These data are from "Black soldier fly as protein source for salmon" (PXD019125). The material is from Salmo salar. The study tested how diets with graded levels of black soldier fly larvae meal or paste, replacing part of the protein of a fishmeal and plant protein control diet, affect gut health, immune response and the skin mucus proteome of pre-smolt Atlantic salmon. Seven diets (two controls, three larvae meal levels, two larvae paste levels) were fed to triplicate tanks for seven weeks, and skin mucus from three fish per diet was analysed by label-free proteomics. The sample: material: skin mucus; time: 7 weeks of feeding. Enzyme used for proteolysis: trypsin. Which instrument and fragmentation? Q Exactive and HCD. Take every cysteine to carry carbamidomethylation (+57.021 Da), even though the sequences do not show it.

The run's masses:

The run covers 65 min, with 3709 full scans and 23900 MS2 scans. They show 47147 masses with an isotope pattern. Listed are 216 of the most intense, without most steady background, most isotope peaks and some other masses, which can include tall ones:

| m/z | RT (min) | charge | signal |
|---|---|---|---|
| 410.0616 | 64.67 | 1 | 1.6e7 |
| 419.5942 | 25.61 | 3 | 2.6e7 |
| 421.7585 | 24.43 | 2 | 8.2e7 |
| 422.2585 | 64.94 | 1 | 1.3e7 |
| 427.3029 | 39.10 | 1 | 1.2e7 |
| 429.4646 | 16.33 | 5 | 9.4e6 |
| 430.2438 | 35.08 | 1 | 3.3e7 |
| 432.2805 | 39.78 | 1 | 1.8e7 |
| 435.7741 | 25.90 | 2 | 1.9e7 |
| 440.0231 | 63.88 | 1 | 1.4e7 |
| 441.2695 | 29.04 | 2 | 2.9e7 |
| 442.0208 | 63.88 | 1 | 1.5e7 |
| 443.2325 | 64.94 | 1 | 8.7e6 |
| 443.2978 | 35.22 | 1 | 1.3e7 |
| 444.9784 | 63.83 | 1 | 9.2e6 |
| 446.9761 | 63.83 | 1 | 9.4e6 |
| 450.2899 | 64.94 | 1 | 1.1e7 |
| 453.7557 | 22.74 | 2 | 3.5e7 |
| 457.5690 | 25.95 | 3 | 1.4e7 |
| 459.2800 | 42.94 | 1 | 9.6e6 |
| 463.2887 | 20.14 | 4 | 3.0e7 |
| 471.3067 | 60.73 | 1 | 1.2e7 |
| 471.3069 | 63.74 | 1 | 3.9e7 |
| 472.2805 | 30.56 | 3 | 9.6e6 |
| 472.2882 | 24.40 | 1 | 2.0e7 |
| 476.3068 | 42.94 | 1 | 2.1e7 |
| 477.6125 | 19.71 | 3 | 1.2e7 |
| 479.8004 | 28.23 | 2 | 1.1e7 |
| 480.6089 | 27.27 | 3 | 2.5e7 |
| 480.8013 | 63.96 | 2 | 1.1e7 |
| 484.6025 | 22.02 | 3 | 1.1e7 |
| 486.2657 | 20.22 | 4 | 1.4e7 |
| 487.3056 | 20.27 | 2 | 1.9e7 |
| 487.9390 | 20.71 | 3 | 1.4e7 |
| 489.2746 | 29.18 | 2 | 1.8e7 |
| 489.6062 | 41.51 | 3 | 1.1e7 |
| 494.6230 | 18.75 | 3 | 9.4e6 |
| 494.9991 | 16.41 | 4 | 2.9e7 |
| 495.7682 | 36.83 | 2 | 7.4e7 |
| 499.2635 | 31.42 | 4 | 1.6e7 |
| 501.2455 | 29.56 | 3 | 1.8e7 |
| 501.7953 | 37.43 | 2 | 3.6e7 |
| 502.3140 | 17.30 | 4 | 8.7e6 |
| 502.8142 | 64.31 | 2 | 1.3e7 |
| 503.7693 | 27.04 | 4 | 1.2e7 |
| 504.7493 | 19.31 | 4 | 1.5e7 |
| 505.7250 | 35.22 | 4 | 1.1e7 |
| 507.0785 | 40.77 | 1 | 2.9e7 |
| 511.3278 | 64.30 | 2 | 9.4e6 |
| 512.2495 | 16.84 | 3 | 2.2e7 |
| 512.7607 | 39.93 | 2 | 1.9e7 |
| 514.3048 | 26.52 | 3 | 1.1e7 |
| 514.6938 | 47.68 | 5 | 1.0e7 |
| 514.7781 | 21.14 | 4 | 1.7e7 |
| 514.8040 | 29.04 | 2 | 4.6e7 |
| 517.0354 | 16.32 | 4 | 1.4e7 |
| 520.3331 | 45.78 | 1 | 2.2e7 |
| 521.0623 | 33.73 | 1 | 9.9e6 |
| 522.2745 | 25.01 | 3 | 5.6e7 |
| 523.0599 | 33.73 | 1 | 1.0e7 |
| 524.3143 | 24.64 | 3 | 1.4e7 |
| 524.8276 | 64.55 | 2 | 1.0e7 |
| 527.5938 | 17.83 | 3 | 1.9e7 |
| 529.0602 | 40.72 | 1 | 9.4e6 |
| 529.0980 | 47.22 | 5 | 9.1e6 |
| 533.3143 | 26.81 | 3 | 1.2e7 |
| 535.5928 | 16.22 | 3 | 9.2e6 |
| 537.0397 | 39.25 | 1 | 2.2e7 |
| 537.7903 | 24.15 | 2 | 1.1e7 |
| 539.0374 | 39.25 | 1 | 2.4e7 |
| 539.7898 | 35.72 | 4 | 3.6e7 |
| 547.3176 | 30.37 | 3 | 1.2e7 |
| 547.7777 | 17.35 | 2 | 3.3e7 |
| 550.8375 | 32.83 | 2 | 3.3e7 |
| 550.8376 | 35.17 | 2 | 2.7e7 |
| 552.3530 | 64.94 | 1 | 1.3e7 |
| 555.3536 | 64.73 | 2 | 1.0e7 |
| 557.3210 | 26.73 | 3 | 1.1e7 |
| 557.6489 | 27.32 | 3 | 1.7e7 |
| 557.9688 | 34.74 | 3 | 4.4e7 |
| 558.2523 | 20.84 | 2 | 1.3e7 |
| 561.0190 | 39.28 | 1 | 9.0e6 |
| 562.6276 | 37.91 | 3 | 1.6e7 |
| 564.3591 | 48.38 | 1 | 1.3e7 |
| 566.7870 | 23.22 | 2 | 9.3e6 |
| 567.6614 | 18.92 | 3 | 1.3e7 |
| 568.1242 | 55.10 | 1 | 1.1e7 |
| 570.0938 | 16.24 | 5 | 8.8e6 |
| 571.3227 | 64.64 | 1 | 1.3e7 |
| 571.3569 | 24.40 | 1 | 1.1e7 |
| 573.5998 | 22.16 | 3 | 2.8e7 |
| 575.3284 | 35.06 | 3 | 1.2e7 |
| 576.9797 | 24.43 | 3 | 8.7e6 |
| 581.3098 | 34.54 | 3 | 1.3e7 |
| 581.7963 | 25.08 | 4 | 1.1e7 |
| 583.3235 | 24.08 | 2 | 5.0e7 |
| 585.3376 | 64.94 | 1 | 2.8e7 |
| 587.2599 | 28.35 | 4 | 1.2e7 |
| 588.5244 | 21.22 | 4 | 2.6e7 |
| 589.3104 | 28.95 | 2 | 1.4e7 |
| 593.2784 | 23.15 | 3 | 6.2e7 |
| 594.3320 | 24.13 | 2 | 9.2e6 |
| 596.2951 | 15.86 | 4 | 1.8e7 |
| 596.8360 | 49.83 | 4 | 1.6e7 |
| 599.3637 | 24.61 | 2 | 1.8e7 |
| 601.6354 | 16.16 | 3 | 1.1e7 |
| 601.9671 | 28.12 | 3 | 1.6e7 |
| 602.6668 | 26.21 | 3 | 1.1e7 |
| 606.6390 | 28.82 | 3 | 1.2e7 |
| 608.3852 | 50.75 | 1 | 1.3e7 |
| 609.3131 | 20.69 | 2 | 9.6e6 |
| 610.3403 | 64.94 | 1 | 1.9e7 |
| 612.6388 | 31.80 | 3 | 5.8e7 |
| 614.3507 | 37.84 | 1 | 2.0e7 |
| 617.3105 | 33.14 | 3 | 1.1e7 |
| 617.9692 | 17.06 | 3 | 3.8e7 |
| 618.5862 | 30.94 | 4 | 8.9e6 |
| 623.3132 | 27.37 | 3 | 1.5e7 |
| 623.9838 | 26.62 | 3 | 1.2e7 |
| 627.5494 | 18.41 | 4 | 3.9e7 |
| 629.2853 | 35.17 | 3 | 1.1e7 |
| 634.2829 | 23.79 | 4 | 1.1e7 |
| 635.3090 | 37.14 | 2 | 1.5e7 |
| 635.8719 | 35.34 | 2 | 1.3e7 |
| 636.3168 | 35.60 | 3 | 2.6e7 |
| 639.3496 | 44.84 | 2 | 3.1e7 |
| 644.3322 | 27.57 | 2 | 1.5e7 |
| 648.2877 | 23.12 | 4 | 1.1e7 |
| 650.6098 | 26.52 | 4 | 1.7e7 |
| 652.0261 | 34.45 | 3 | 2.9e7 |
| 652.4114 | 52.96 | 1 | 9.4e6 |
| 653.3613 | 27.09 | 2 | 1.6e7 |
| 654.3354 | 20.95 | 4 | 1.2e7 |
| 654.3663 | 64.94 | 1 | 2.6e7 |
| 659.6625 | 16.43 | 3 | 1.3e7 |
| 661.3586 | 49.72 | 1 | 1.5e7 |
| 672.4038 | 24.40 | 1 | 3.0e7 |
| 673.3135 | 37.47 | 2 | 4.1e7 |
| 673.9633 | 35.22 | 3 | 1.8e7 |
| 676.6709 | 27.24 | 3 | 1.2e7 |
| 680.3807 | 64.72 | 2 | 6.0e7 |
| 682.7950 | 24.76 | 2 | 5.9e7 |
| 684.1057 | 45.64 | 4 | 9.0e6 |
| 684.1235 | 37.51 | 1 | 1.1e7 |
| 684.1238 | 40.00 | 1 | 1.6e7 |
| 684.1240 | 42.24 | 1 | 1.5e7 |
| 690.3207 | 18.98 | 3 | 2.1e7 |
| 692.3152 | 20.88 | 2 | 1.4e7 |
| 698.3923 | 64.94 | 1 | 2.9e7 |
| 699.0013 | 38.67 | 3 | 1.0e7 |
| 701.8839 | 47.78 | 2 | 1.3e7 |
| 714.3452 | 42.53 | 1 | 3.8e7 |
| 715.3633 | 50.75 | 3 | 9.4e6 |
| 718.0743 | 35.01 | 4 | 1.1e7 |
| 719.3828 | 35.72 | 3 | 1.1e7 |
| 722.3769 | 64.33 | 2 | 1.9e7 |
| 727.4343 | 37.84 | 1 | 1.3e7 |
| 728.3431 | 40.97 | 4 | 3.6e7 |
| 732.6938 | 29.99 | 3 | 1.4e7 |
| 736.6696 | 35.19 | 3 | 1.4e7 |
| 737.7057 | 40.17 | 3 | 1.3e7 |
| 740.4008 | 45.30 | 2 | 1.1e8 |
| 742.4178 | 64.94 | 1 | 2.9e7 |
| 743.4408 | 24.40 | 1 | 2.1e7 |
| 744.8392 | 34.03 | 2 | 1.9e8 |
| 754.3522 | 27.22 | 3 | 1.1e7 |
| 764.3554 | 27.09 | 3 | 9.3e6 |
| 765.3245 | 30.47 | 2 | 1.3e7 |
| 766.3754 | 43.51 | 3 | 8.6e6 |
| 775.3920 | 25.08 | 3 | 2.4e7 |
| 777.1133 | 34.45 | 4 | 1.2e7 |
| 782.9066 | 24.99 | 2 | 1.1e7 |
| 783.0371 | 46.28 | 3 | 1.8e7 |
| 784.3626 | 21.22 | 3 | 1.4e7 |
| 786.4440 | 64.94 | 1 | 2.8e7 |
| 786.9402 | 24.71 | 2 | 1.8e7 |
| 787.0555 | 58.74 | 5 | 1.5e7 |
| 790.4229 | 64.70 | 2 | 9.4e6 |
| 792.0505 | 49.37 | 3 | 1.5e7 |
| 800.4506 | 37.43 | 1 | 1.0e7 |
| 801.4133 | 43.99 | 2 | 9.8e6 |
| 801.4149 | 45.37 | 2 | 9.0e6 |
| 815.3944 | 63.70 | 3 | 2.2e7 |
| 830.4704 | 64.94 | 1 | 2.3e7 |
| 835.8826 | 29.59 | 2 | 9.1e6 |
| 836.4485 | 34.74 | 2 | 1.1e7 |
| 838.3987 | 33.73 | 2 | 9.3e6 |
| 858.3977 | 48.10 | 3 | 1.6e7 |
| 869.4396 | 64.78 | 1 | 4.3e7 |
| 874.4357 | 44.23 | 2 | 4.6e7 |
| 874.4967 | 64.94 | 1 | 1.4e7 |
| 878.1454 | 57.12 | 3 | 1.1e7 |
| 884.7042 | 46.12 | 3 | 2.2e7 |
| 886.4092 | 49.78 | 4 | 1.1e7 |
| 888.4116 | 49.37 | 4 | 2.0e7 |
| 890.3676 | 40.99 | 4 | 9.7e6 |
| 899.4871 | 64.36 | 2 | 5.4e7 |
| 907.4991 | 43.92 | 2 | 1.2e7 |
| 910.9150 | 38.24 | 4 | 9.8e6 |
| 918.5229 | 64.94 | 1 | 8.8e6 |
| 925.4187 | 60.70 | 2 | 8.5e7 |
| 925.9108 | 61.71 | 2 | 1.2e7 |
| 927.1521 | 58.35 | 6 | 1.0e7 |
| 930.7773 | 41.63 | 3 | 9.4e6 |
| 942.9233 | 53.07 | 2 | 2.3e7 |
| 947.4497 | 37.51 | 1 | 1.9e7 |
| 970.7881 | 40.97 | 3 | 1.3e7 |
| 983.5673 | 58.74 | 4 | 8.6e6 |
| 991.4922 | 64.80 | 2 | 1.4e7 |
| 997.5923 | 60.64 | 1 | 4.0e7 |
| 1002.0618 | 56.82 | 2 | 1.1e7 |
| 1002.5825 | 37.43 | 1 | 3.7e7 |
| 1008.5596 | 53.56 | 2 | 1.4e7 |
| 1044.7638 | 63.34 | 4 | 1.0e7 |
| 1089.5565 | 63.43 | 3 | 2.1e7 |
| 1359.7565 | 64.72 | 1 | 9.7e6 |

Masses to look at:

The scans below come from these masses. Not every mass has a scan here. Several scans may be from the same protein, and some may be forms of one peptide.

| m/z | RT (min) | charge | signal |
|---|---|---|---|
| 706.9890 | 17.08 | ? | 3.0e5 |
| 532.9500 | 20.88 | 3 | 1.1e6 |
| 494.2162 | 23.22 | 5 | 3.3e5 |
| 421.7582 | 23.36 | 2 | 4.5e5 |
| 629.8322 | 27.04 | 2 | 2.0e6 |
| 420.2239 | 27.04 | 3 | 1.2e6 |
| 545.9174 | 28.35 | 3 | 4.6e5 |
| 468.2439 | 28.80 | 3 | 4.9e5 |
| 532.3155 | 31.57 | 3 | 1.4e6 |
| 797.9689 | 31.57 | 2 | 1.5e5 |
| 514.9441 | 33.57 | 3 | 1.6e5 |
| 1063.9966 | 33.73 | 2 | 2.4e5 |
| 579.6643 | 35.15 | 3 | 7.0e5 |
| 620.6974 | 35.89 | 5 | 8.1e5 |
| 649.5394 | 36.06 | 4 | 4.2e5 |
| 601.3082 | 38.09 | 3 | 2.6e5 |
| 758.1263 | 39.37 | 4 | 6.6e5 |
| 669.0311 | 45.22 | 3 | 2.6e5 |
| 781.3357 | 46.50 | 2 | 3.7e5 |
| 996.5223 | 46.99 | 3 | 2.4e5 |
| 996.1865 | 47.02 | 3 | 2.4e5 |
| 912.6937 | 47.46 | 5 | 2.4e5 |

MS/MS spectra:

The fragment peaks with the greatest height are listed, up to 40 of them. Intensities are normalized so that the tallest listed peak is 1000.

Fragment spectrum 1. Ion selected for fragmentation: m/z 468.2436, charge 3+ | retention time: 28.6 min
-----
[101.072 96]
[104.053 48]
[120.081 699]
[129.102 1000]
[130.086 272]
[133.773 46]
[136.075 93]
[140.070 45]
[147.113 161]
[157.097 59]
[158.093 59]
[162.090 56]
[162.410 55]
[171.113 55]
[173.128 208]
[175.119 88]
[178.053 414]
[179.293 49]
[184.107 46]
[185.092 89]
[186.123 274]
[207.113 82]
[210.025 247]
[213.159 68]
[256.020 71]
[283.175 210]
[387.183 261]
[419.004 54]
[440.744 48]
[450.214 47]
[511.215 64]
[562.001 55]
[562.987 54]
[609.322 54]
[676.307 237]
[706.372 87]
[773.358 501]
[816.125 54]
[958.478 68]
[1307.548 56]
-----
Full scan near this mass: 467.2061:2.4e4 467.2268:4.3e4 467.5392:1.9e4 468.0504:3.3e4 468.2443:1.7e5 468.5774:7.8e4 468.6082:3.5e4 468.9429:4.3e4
Assignments: 120.081 [F immonium], 773.358 [y7], 387.183 [y7^2], 676.307 [y6], 283.175 [internal-PGK], 175.119 [y1], 207.113 [a2], 958.478 [y9], 158.093 [y1-NH3], 104.053 [M immonium], 450.214 [y4]
Ranked matches:
1. FSLPGKPPESMGR 0.90
Protein: a variant or close relative of Rab GDP dissociation inhibitor (LOC106609353, A0A1S3SGW5)

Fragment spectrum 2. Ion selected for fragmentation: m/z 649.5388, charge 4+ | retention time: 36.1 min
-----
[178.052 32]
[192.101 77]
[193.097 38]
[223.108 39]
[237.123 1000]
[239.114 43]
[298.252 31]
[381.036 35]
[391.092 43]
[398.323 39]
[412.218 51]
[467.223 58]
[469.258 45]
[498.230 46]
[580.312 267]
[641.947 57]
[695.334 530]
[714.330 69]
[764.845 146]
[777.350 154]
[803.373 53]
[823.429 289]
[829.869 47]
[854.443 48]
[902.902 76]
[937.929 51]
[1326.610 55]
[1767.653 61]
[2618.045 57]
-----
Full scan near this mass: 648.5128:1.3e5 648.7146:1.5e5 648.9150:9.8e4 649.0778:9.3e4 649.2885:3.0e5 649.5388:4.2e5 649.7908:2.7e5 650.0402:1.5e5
Assignments: 237.123 [a2], 695.334 [y5], 823.429 [y6], 580.312 [y4], 777.350 [y19^3], 764.845 [y12^2], 902.902 [y14^2], 714.330 [y11^2], 467.223 [y3], 1326.610 [y10], 412.218 [y6^2], 391.092 [internal-CDD], 239.114 [internal-TH]
Ranked matches:
1. TYDATTHFETTCDDIKDIYER via the M+1 peak 0.90
Protein: a variant or close relative of Rab GDP dissociation inhibitor (LOC106609353, A0A1S3SGW5)

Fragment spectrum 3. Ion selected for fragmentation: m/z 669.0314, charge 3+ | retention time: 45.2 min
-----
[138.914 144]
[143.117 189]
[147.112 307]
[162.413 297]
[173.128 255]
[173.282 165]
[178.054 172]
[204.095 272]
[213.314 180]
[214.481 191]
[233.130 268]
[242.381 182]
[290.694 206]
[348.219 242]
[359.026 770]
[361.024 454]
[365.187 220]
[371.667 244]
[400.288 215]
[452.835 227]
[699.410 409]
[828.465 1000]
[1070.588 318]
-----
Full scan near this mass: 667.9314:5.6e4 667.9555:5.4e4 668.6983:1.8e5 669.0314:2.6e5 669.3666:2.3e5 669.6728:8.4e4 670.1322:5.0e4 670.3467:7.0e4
Assignments: 828.465 [b7], 699.410 [b6], 1070.588 [b9], 147.112 [y1], 365.187 [y3]
Ranked matches:
1. RTLQSLEIELQSQISMK via the M+1 peak 0.90
Protein: Keratin, type I cytoskeletal 13 (LOC106600816, A0A1S3R829) (or a close relative)

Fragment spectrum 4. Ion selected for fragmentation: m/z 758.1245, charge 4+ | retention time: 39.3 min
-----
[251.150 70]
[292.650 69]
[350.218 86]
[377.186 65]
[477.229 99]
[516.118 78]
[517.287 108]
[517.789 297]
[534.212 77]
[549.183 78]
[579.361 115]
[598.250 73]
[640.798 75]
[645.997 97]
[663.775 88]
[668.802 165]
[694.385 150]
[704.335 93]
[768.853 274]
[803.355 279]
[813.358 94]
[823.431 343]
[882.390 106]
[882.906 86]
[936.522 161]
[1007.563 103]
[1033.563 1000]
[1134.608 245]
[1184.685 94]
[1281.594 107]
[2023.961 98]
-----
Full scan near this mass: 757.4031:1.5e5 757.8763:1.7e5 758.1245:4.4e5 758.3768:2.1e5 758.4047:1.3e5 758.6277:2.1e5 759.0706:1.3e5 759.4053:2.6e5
Assignments: 1033.563 [y8], 823.431 [y6], 517.789 [y8^2 M+1], 803.355 [b14-H2O^2], 768.853 [b13^2], 1134.608 [y9], 668.802 [b11^2], 936.522 [y7], 694.385 [y5], 579.361 [y4], 517.287 [y8^2], 882.390 [b16-H2O^2], 477.229 [b8^2], 704.335 [b12^2], 350.218 [b3], 251.150 [internal-LH]
Ranked matches:
1. VLHMDRNSYYGAESASITPLEDLYKR via the M+1 peak 0.90
Protein: Rab GDP dissociation inhibitor (LOC106609353, A0A1S3SGW5)

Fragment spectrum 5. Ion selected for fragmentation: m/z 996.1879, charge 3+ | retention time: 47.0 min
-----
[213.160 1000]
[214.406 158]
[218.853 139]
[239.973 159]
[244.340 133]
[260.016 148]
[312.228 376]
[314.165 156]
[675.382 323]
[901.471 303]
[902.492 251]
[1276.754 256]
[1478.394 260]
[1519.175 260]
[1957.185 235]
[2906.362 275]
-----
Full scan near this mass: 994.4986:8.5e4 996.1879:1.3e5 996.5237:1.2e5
Assignments: 213.160 [b2], 312.228 [b3], 675.382 [y6], 901.471 [y8]
Ranked matches:
1. VLVINTGGTIGMTYHNNVLSPEPNAFVK via the M+1 peak 0.55
Protein: asparaginase (lpp60, A0A1S3SNY5), if the peptide is right

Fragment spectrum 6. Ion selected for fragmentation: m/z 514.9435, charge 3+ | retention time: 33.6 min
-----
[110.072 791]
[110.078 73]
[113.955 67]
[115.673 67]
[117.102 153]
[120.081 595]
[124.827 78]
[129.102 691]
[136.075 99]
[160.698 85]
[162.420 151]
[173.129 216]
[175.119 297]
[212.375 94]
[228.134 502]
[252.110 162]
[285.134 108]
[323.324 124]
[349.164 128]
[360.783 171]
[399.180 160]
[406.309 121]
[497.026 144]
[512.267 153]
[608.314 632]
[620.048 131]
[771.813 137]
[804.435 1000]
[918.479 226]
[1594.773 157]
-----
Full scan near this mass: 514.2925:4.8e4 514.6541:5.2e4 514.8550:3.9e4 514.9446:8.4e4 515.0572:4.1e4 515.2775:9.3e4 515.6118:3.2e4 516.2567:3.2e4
Assignments: 804.435 [y7], 110.072 [H immonium], 608.314 [y5], 120.081 [F immonium], 228.134 [b2], 175.119 [y1], 918.479 [y8], 252.110 [internal-HN], 399.180 [internal-FHN], 349.164 [internal-HNP], 285.134 [internal-FH]
Ranked matches:
1. VQIFHNPVANTFR 0.90
Protein: Vasodilator-stimulated phosphoprotein (LOC106567542, A0A1S3LN99)

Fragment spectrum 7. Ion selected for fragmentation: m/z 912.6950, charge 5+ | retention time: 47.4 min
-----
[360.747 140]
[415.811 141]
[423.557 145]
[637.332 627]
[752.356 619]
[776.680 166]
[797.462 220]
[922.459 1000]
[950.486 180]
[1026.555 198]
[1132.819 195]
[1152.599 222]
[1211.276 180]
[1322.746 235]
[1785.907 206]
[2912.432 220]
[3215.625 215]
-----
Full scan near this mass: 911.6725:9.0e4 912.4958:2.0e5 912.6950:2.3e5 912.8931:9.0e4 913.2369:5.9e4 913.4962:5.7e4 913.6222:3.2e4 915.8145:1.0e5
Assignments: none
Ranked matches: none found

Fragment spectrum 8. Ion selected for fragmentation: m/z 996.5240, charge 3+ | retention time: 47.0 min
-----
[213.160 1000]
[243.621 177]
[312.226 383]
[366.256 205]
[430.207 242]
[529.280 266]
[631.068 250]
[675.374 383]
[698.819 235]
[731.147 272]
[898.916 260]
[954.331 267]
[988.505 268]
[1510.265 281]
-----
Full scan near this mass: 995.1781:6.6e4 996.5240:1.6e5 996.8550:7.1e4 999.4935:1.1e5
Assignments: 213.160 [b2], 312.226 [b3], 675.374 [y6], 988.505 [y9], 529.280 [internal-PNAFV], 430.207 [internal-PNAF]
Ranked matches:
1. VLVINTGGTIGMTYHNNVLSPEPNAFVK via the M+2 peak 0.60
Protein: asparaginase (lpp60, A0A1S3SNY5), if the peptide is right

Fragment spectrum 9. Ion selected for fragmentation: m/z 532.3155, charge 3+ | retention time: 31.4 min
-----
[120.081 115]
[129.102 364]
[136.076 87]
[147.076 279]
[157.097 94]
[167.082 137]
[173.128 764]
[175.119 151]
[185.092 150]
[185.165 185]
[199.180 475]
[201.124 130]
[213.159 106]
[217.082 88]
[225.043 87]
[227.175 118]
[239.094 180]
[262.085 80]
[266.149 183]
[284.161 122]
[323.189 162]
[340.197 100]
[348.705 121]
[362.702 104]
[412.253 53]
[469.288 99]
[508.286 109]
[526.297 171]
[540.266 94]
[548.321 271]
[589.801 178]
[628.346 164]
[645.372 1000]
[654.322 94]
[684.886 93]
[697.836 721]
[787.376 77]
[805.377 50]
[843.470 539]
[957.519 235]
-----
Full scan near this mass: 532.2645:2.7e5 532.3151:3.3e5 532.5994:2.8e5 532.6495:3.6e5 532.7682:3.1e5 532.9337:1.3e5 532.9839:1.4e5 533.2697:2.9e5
Assignments: 645.372 [y5], 843.470 [y7], 199.180 [a2], 548.321 [y4], 957.519 [y8], 266.149 [y4-NH3^2], 526.297 [internal-PSVKN], 628.346 [y5-NH3], 323.189 [y5^2], 175.119 [y1], 185.092 [internal-PS], 167.082 [internal-PS-H2O], 284.161 [internal-PSV], 227.175 [b2], 340.197 [internal-KNP], 157.097 [internal-PS-CO], 684.886 [y12^2], 136.076 [Y immonium], 412.253 [internal-PSVK]
Ranked matches:
1. LLPSVKNPTPPLYR 0.90
Protein: Large ribosomal subunit protein eL20 (rpl18a, O57561)

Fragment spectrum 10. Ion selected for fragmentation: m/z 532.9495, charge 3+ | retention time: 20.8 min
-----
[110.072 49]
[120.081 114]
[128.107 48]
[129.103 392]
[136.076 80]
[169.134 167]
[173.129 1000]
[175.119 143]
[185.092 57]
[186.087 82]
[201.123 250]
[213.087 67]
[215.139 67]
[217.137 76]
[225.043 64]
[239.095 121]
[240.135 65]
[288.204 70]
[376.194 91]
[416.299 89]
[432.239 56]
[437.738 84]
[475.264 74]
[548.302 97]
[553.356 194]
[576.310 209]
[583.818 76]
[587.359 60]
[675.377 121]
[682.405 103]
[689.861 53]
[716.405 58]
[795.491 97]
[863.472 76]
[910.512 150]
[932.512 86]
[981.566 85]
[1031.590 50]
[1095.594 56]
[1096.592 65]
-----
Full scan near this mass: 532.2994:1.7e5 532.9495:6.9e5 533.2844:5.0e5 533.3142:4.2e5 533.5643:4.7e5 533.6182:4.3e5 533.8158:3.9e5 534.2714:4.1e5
Assignments: 173.129 [a2], 201.123 [b2], 553.356 [y4], 910.512 [y7], 175.119 [y1], 682.405 [y5], 795.491 [y6], 548.302 [y9^2], 416.299 [y3], 186.087 [internal-AN], 583.818 [y10^2], 288.204 [y2], 1096.592 [y9 M+1], 1095.594 [y9], 689.861 [y12-H2O^2], 110.072 [H immonium]
Ranked matches:
1. SLETANADLEHKIR 0.99
Protein: Keratin, type I cytoskeletal 13 (LOC106600816, A0A1S3R829) (or a close relative)

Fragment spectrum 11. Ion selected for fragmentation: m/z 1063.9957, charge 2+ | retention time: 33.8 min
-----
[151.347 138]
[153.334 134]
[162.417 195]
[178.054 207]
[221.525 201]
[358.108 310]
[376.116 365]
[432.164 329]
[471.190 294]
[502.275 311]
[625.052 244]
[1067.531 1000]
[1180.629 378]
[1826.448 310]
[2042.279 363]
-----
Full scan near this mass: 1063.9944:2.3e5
Assignments: 1067.531 [y10], 1180.629 [y11], 376.116 [b3], 502.275 [y5], 358.108 [b3-H2O], 471.190 [b4-H2O]
Ranked matches:
1. (ac)-MDSLQNSELHQSNVAQAGR 0.60
Protein: asparaginase (lpp60, A0A1S3SNY5), if the peptide is right

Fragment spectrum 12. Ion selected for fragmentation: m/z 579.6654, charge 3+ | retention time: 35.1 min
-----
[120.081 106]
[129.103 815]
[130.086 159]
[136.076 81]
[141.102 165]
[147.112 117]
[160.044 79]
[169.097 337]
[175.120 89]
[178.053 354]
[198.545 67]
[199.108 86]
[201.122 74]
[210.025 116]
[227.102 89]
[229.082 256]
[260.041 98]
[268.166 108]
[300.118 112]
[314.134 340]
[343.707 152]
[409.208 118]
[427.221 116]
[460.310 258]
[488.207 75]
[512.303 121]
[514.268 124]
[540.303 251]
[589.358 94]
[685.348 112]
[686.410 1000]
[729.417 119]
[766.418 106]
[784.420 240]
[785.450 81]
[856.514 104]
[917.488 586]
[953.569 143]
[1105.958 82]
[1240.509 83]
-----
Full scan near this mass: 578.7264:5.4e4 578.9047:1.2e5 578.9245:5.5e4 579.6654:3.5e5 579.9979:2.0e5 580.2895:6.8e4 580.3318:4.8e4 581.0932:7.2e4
Assignments: 686.410 [y6], 129.103 [y1-H2O], 314.134 [internal-PES], 460.310 [y4], 229.082 [b2], 540.303 [internal-PESLL], 784.420 [b7], 130.086 [y1-NH3], 343.707 [y6^2], 953.569 [y9], 147.112 [y1], 427.221 [internal-PESL], 685.348 [b6], 300.118 [b3], 268.166 [internal-VPA], 766.418 [b7-H2O], 856.514 [y8], 589.358 [y5]
Ranked matches:
1. (ac)-ADAEKKVPAVPESLLK 0.99
Protein: Large ribosomal subunit protein uL30 (RL7, C0H7L6)

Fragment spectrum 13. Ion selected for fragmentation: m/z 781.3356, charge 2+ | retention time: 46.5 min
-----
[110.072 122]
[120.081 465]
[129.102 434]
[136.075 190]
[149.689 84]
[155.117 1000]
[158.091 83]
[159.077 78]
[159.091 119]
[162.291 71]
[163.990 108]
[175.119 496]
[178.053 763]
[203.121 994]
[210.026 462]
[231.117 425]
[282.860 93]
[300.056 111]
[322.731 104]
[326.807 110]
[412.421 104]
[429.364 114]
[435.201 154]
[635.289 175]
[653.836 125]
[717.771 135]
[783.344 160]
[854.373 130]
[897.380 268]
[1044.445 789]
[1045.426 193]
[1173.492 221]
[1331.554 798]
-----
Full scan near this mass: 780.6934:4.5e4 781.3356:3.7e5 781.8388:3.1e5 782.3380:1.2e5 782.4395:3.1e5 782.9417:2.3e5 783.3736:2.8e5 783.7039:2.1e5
Assignments: 203.121 [a2], 1331.554 [y11], 1044.445 [y8], 175.119 [y1], 120.081 [F immonium], 231.117 [b2], 897.380 [y7], 1173.492 [y9], 635.289 [y5], 435.201 [y3], 158.091 [y1-NH3], 159.077 [internal-GT]
Ranked matches:
1. VMGTEFDFAEMER 0.99
Protein: a variant or close relative of Rab GDP dissociation inhibitor (LOC106609353, A0A1S3SGW5)

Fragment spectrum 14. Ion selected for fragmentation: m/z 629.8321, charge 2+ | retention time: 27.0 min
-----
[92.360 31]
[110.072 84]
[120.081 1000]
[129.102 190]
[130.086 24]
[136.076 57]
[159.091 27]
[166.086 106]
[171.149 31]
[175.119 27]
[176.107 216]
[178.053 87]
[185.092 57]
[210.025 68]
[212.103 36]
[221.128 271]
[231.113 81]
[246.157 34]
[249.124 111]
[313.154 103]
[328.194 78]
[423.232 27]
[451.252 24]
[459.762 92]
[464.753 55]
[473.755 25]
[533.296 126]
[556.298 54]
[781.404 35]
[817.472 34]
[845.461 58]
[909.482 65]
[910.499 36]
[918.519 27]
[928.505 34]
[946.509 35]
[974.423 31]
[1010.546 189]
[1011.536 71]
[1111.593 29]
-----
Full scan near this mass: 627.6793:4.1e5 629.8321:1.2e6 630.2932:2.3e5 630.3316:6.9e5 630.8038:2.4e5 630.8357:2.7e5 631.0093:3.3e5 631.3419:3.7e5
Assignments: 120.081 [F immonium], 221.128 [a2], 1010.546 [y8], 249.124 [b2], 166.086 [y1], 313.154 [y2], 231.113 [b2-H2O], 909.482 [y7], 845.461 [b7], 464.753 [b8-H2O^2], 556.298 [y9^2], 212.103 [internal-PN], 781.404 [y6], 946.509 [b8], 817.472 [a7], 928.505 [b8-H2O], 1111.593 [y9], 918.519 [a8], 423.232 [b7^2], 473.755 [b8^2]
Ranked matches:
1. FTTKRPNTFF 0.99
Protein: Large ribosomal subunit protein eL20 (rpl18a, O57561)

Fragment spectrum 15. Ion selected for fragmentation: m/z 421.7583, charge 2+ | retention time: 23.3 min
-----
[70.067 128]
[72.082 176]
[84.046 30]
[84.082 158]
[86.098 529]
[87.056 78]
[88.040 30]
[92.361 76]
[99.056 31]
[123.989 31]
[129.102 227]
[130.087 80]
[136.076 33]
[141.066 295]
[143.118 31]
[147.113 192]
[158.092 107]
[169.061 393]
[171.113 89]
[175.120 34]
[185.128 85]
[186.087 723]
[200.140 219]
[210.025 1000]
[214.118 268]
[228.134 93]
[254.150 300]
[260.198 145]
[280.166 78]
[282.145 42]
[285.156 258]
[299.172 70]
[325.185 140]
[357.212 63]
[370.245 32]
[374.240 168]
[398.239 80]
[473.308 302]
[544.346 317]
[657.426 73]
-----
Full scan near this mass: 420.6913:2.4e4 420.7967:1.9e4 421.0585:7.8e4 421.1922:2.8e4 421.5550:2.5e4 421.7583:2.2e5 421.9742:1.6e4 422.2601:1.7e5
Assignments: 186.087 [b2], 86.098 [L/I immonium], 169.061 [b2-NH3], 544.346 [y5], 473.308 [y4], 214.118 [internal-VN], 285.156 [internal-AVN], 129.102 [y1-H2O], 200.140 [internal-NL-CO], 147.113 [y1], 72.082 [V immonium], 374.240 [y3], 84.082 [K-NH3 immonium], 260.198 [y2], 158.092 [a2], 228.134 [internal-NL], 171.113 [internal-AV], 185.128 [internal-LA], 398.239 [internal-NLAV], 130.087 [y1-NH3], 87.056 [N immonium], 657.426 [y6], 299.172 [b3], 357.212 [y3-NH3], 282.145 [b3-NH3], 143.118 [internal-AV-CO]
Ranked matches:
1. ANLAVNIK 0.95
Protein: MHC class II alpha (daa, M4VHR5)

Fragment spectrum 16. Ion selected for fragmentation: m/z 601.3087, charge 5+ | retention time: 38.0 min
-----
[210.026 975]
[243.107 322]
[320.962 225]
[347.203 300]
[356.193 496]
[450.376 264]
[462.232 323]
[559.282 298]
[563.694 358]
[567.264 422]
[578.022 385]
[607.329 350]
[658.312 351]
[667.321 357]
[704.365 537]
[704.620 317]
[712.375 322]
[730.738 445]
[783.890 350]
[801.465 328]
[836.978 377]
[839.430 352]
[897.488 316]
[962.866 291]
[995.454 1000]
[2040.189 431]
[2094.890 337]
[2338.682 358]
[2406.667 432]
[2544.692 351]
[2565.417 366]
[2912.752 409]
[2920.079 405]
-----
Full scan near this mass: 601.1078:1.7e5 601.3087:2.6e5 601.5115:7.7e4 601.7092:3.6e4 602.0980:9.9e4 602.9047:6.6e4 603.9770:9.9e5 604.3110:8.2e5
Assignments: 462.232 [y4], 712.375 [y6], 897.488 [y8], 347.203 [y3]
Ranked matches:
1. TSPTGRDYSAFHLSITELQGKIHDATR via the M+1 peak 0.60
Protein: Keratin, type I cytoskeletal 13 (LOC106600816, A0A1S3R829) (or a close relative), if the peptide is right

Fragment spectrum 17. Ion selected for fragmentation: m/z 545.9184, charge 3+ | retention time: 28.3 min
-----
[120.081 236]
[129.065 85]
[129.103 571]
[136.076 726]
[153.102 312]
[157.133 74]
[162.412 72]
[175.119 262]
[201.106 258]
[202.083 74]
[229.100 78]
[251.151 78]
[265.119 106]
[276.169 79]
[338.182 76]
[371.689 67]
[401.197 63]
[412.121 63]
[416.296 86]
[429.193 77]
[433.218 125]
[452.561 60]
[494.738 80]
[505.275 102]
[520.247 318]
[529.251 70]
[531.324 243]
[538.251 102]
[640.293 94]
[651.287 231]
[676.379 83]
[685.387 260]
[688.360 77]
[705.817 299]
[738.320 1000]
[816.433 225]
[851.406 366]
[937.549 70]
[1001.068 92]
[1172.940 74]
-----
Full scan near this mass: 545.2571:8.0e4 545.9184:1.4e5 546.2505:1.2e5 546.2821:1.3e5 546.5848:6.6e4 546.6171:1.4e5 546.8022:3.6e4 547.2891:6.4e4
Assignments: 738.320 [y8], 851.406 [y9], 520.247 [y6], 705.817 [y14^2], 175.119 [y1], 201.106 [internal-PM-CO], 120.081 [F immonium], 651.287 [y7], 433.218 [y5], 538.251 [y11^2], 640.293 [y13^2], 129.065 [b2], 494.738 [y10^2], 251.151 [internal-HL], 229.100 [internal-PM], 338.182 [internal-SHL], 202.083 [internal-SGG], 529.251 [y11-H2O^2]
Ranked matches:
1. GAPMGFSHLSMSGGGSR 0.99
Protein: Keratin, type I cytoskeletal 13 (LOC106600816, A0A1S3R829) (or a close relative)

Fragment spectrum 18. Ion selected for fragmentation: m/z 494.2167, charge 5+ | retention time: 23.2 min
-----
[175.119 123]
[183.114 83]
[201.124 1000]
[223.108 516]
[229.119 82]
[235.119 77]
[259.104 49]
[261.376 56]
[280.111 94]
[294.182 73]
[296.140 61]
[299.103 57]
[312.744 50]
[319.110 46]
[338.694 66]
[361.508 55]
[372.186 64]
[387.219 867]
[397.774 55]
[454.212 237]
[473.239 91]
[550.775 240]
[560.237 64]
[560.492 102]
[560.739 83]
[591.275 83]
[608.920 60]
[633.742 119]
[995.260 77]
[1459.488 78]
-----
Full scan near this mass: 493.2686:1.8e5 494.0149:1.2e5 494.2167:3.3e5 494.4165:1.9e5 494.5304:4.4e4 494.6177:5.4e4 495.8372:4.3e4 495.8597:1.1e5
Assignments: 201.124 [a2], 454.212 [y3], 591.275 [y4], 229.119 [b2], 294.182 [y2], 296.140 [y4^2]
Ranked matches:
1. DLSYKDRHWHDDCFHCFK via the M+1 peak 0.60
Protein: Four and a half LIM domains protein 2-like (LOC106574225, A0A1S3MQD0), if the peptide is right

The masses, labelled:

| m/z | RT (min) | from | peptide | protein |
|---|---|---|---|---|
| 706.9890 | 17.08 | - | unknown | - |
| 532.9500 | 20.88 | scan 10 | SLETANADLEHKIR | Keratin, type I cytoskeletal 13 (A0A1S3R829) (or a close relative) |
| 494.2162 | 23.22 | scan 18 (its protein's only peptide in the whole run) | DLSYKDRHWHDDCFHCFK via the M+1 peak (uncertain) | Four and a half LIM domains protein 2-like (A0A1S3MQD0), if the peptide is right (rests on one peptide) |
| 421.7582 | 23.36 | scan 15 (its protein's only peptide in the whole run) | ANLAVNIK | daa (rests on one peptide) |
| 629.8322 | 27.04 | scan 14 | FTTKRPNTFF | rpl18a |
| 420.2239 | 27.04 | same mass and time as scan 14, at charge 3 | FTTKRPNTFF | rpl18a |
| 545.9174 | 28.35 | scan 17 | GAPMGFSHLSMSGGGSR | Keratin, type I cytoskeletal 13 (A0A1S3R829) (or a close relative) |
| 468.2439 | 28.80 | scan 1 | FSLPGKPPESMGR | a variant or close relative of Rab GDP dissociation inhibitor (A0A1S3SGW5) |
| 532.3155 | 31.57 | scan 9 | LLPSVKNPTPPLYR | rpl18a |
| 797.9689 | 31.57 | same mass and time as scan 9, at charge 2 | LLPSVKNPTPPLYR | rpl18a |
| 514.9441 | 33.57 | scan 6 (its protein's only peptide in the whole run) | VQIFHNPVANTFR | Vasodilator-stimulated phosphoprotein (A0A1S3LN99) (rests on one peptide) |
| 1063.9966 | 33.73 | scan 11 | (ac)-MDSLQNSELHQSNVAQAGR (uncertain) | lpp60, if the peptide is right |
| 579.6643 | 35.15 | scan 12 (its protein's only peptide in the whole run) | (ac)-ADAEKKVPAVPESLLK | RL7 (rests on one peptide) |
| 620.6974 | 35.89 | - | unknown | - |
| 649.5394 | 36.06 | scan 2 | TYDATTHFETTCDDIKDIYER via the M+1 peak | a variant or close relative of Rab GDP dissociation inhibitor (A0A1S3SGW5) |
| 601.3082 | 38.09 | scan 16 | TSPTGRDYSAFHLSITELQGKIHDATR via the M+1 peak (uncertain) | Keratin, type I cytoskeletal 13 (A0A1S3R829) (or a close relative), if the peptide is right |
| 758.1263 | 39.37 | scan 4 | VLHMDRNSYYGAESASITPLEDLYKR via the M+1 peak | Rab GDP dissociation inhibitor (A0A1S3SGW5) |
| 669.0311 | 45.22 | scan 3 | RTLQSLEIELQSQISMK via the M+1 peak | Keratin, type I cytoskeletal 13 (A0A1S3R829) (or a close relative) |
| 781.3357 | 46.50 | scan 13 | VMGTEFDFAEMER | a variant or close relative of Rab GDP dissociation inhibitor (A0A1S3SGW5) |
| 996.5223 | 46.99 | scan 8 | VLVINTGGTIGMTYHNNVLSPEPNAFVK via the M+2 peak (uncertain) | lpp60, if the peptide is right |
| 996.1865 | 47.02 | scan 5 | VLVINTGGTIGMTYHNNVLSPEPNAFVK via the M+1 peak (uncertain) | lpp60, if the peptide is right |
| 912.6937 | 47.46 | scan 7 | unknown | - |

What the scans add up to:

- Scans 1, 2, 4 and 13: 4 peptides of Rab GDP dissociation inhibitor (LOC106609353, A0A1S3SGW5) or of its close relatives.
- Scans 3, 10 and 17: 3 peptides of Keratin, type I cytoskeletal 13 (LOC106600816, A0A1S3R829). These scans cover residues 17-33, 111-124 and 312-328 of its 443 residues. Scan 16 may belong here too.
- Scans 9 and 14: 2 peptides of Large ribosomal subunit protein eL20 (rpl18a, O57561). These scans cover residues 16-29 and 167-176 of its 176 residues.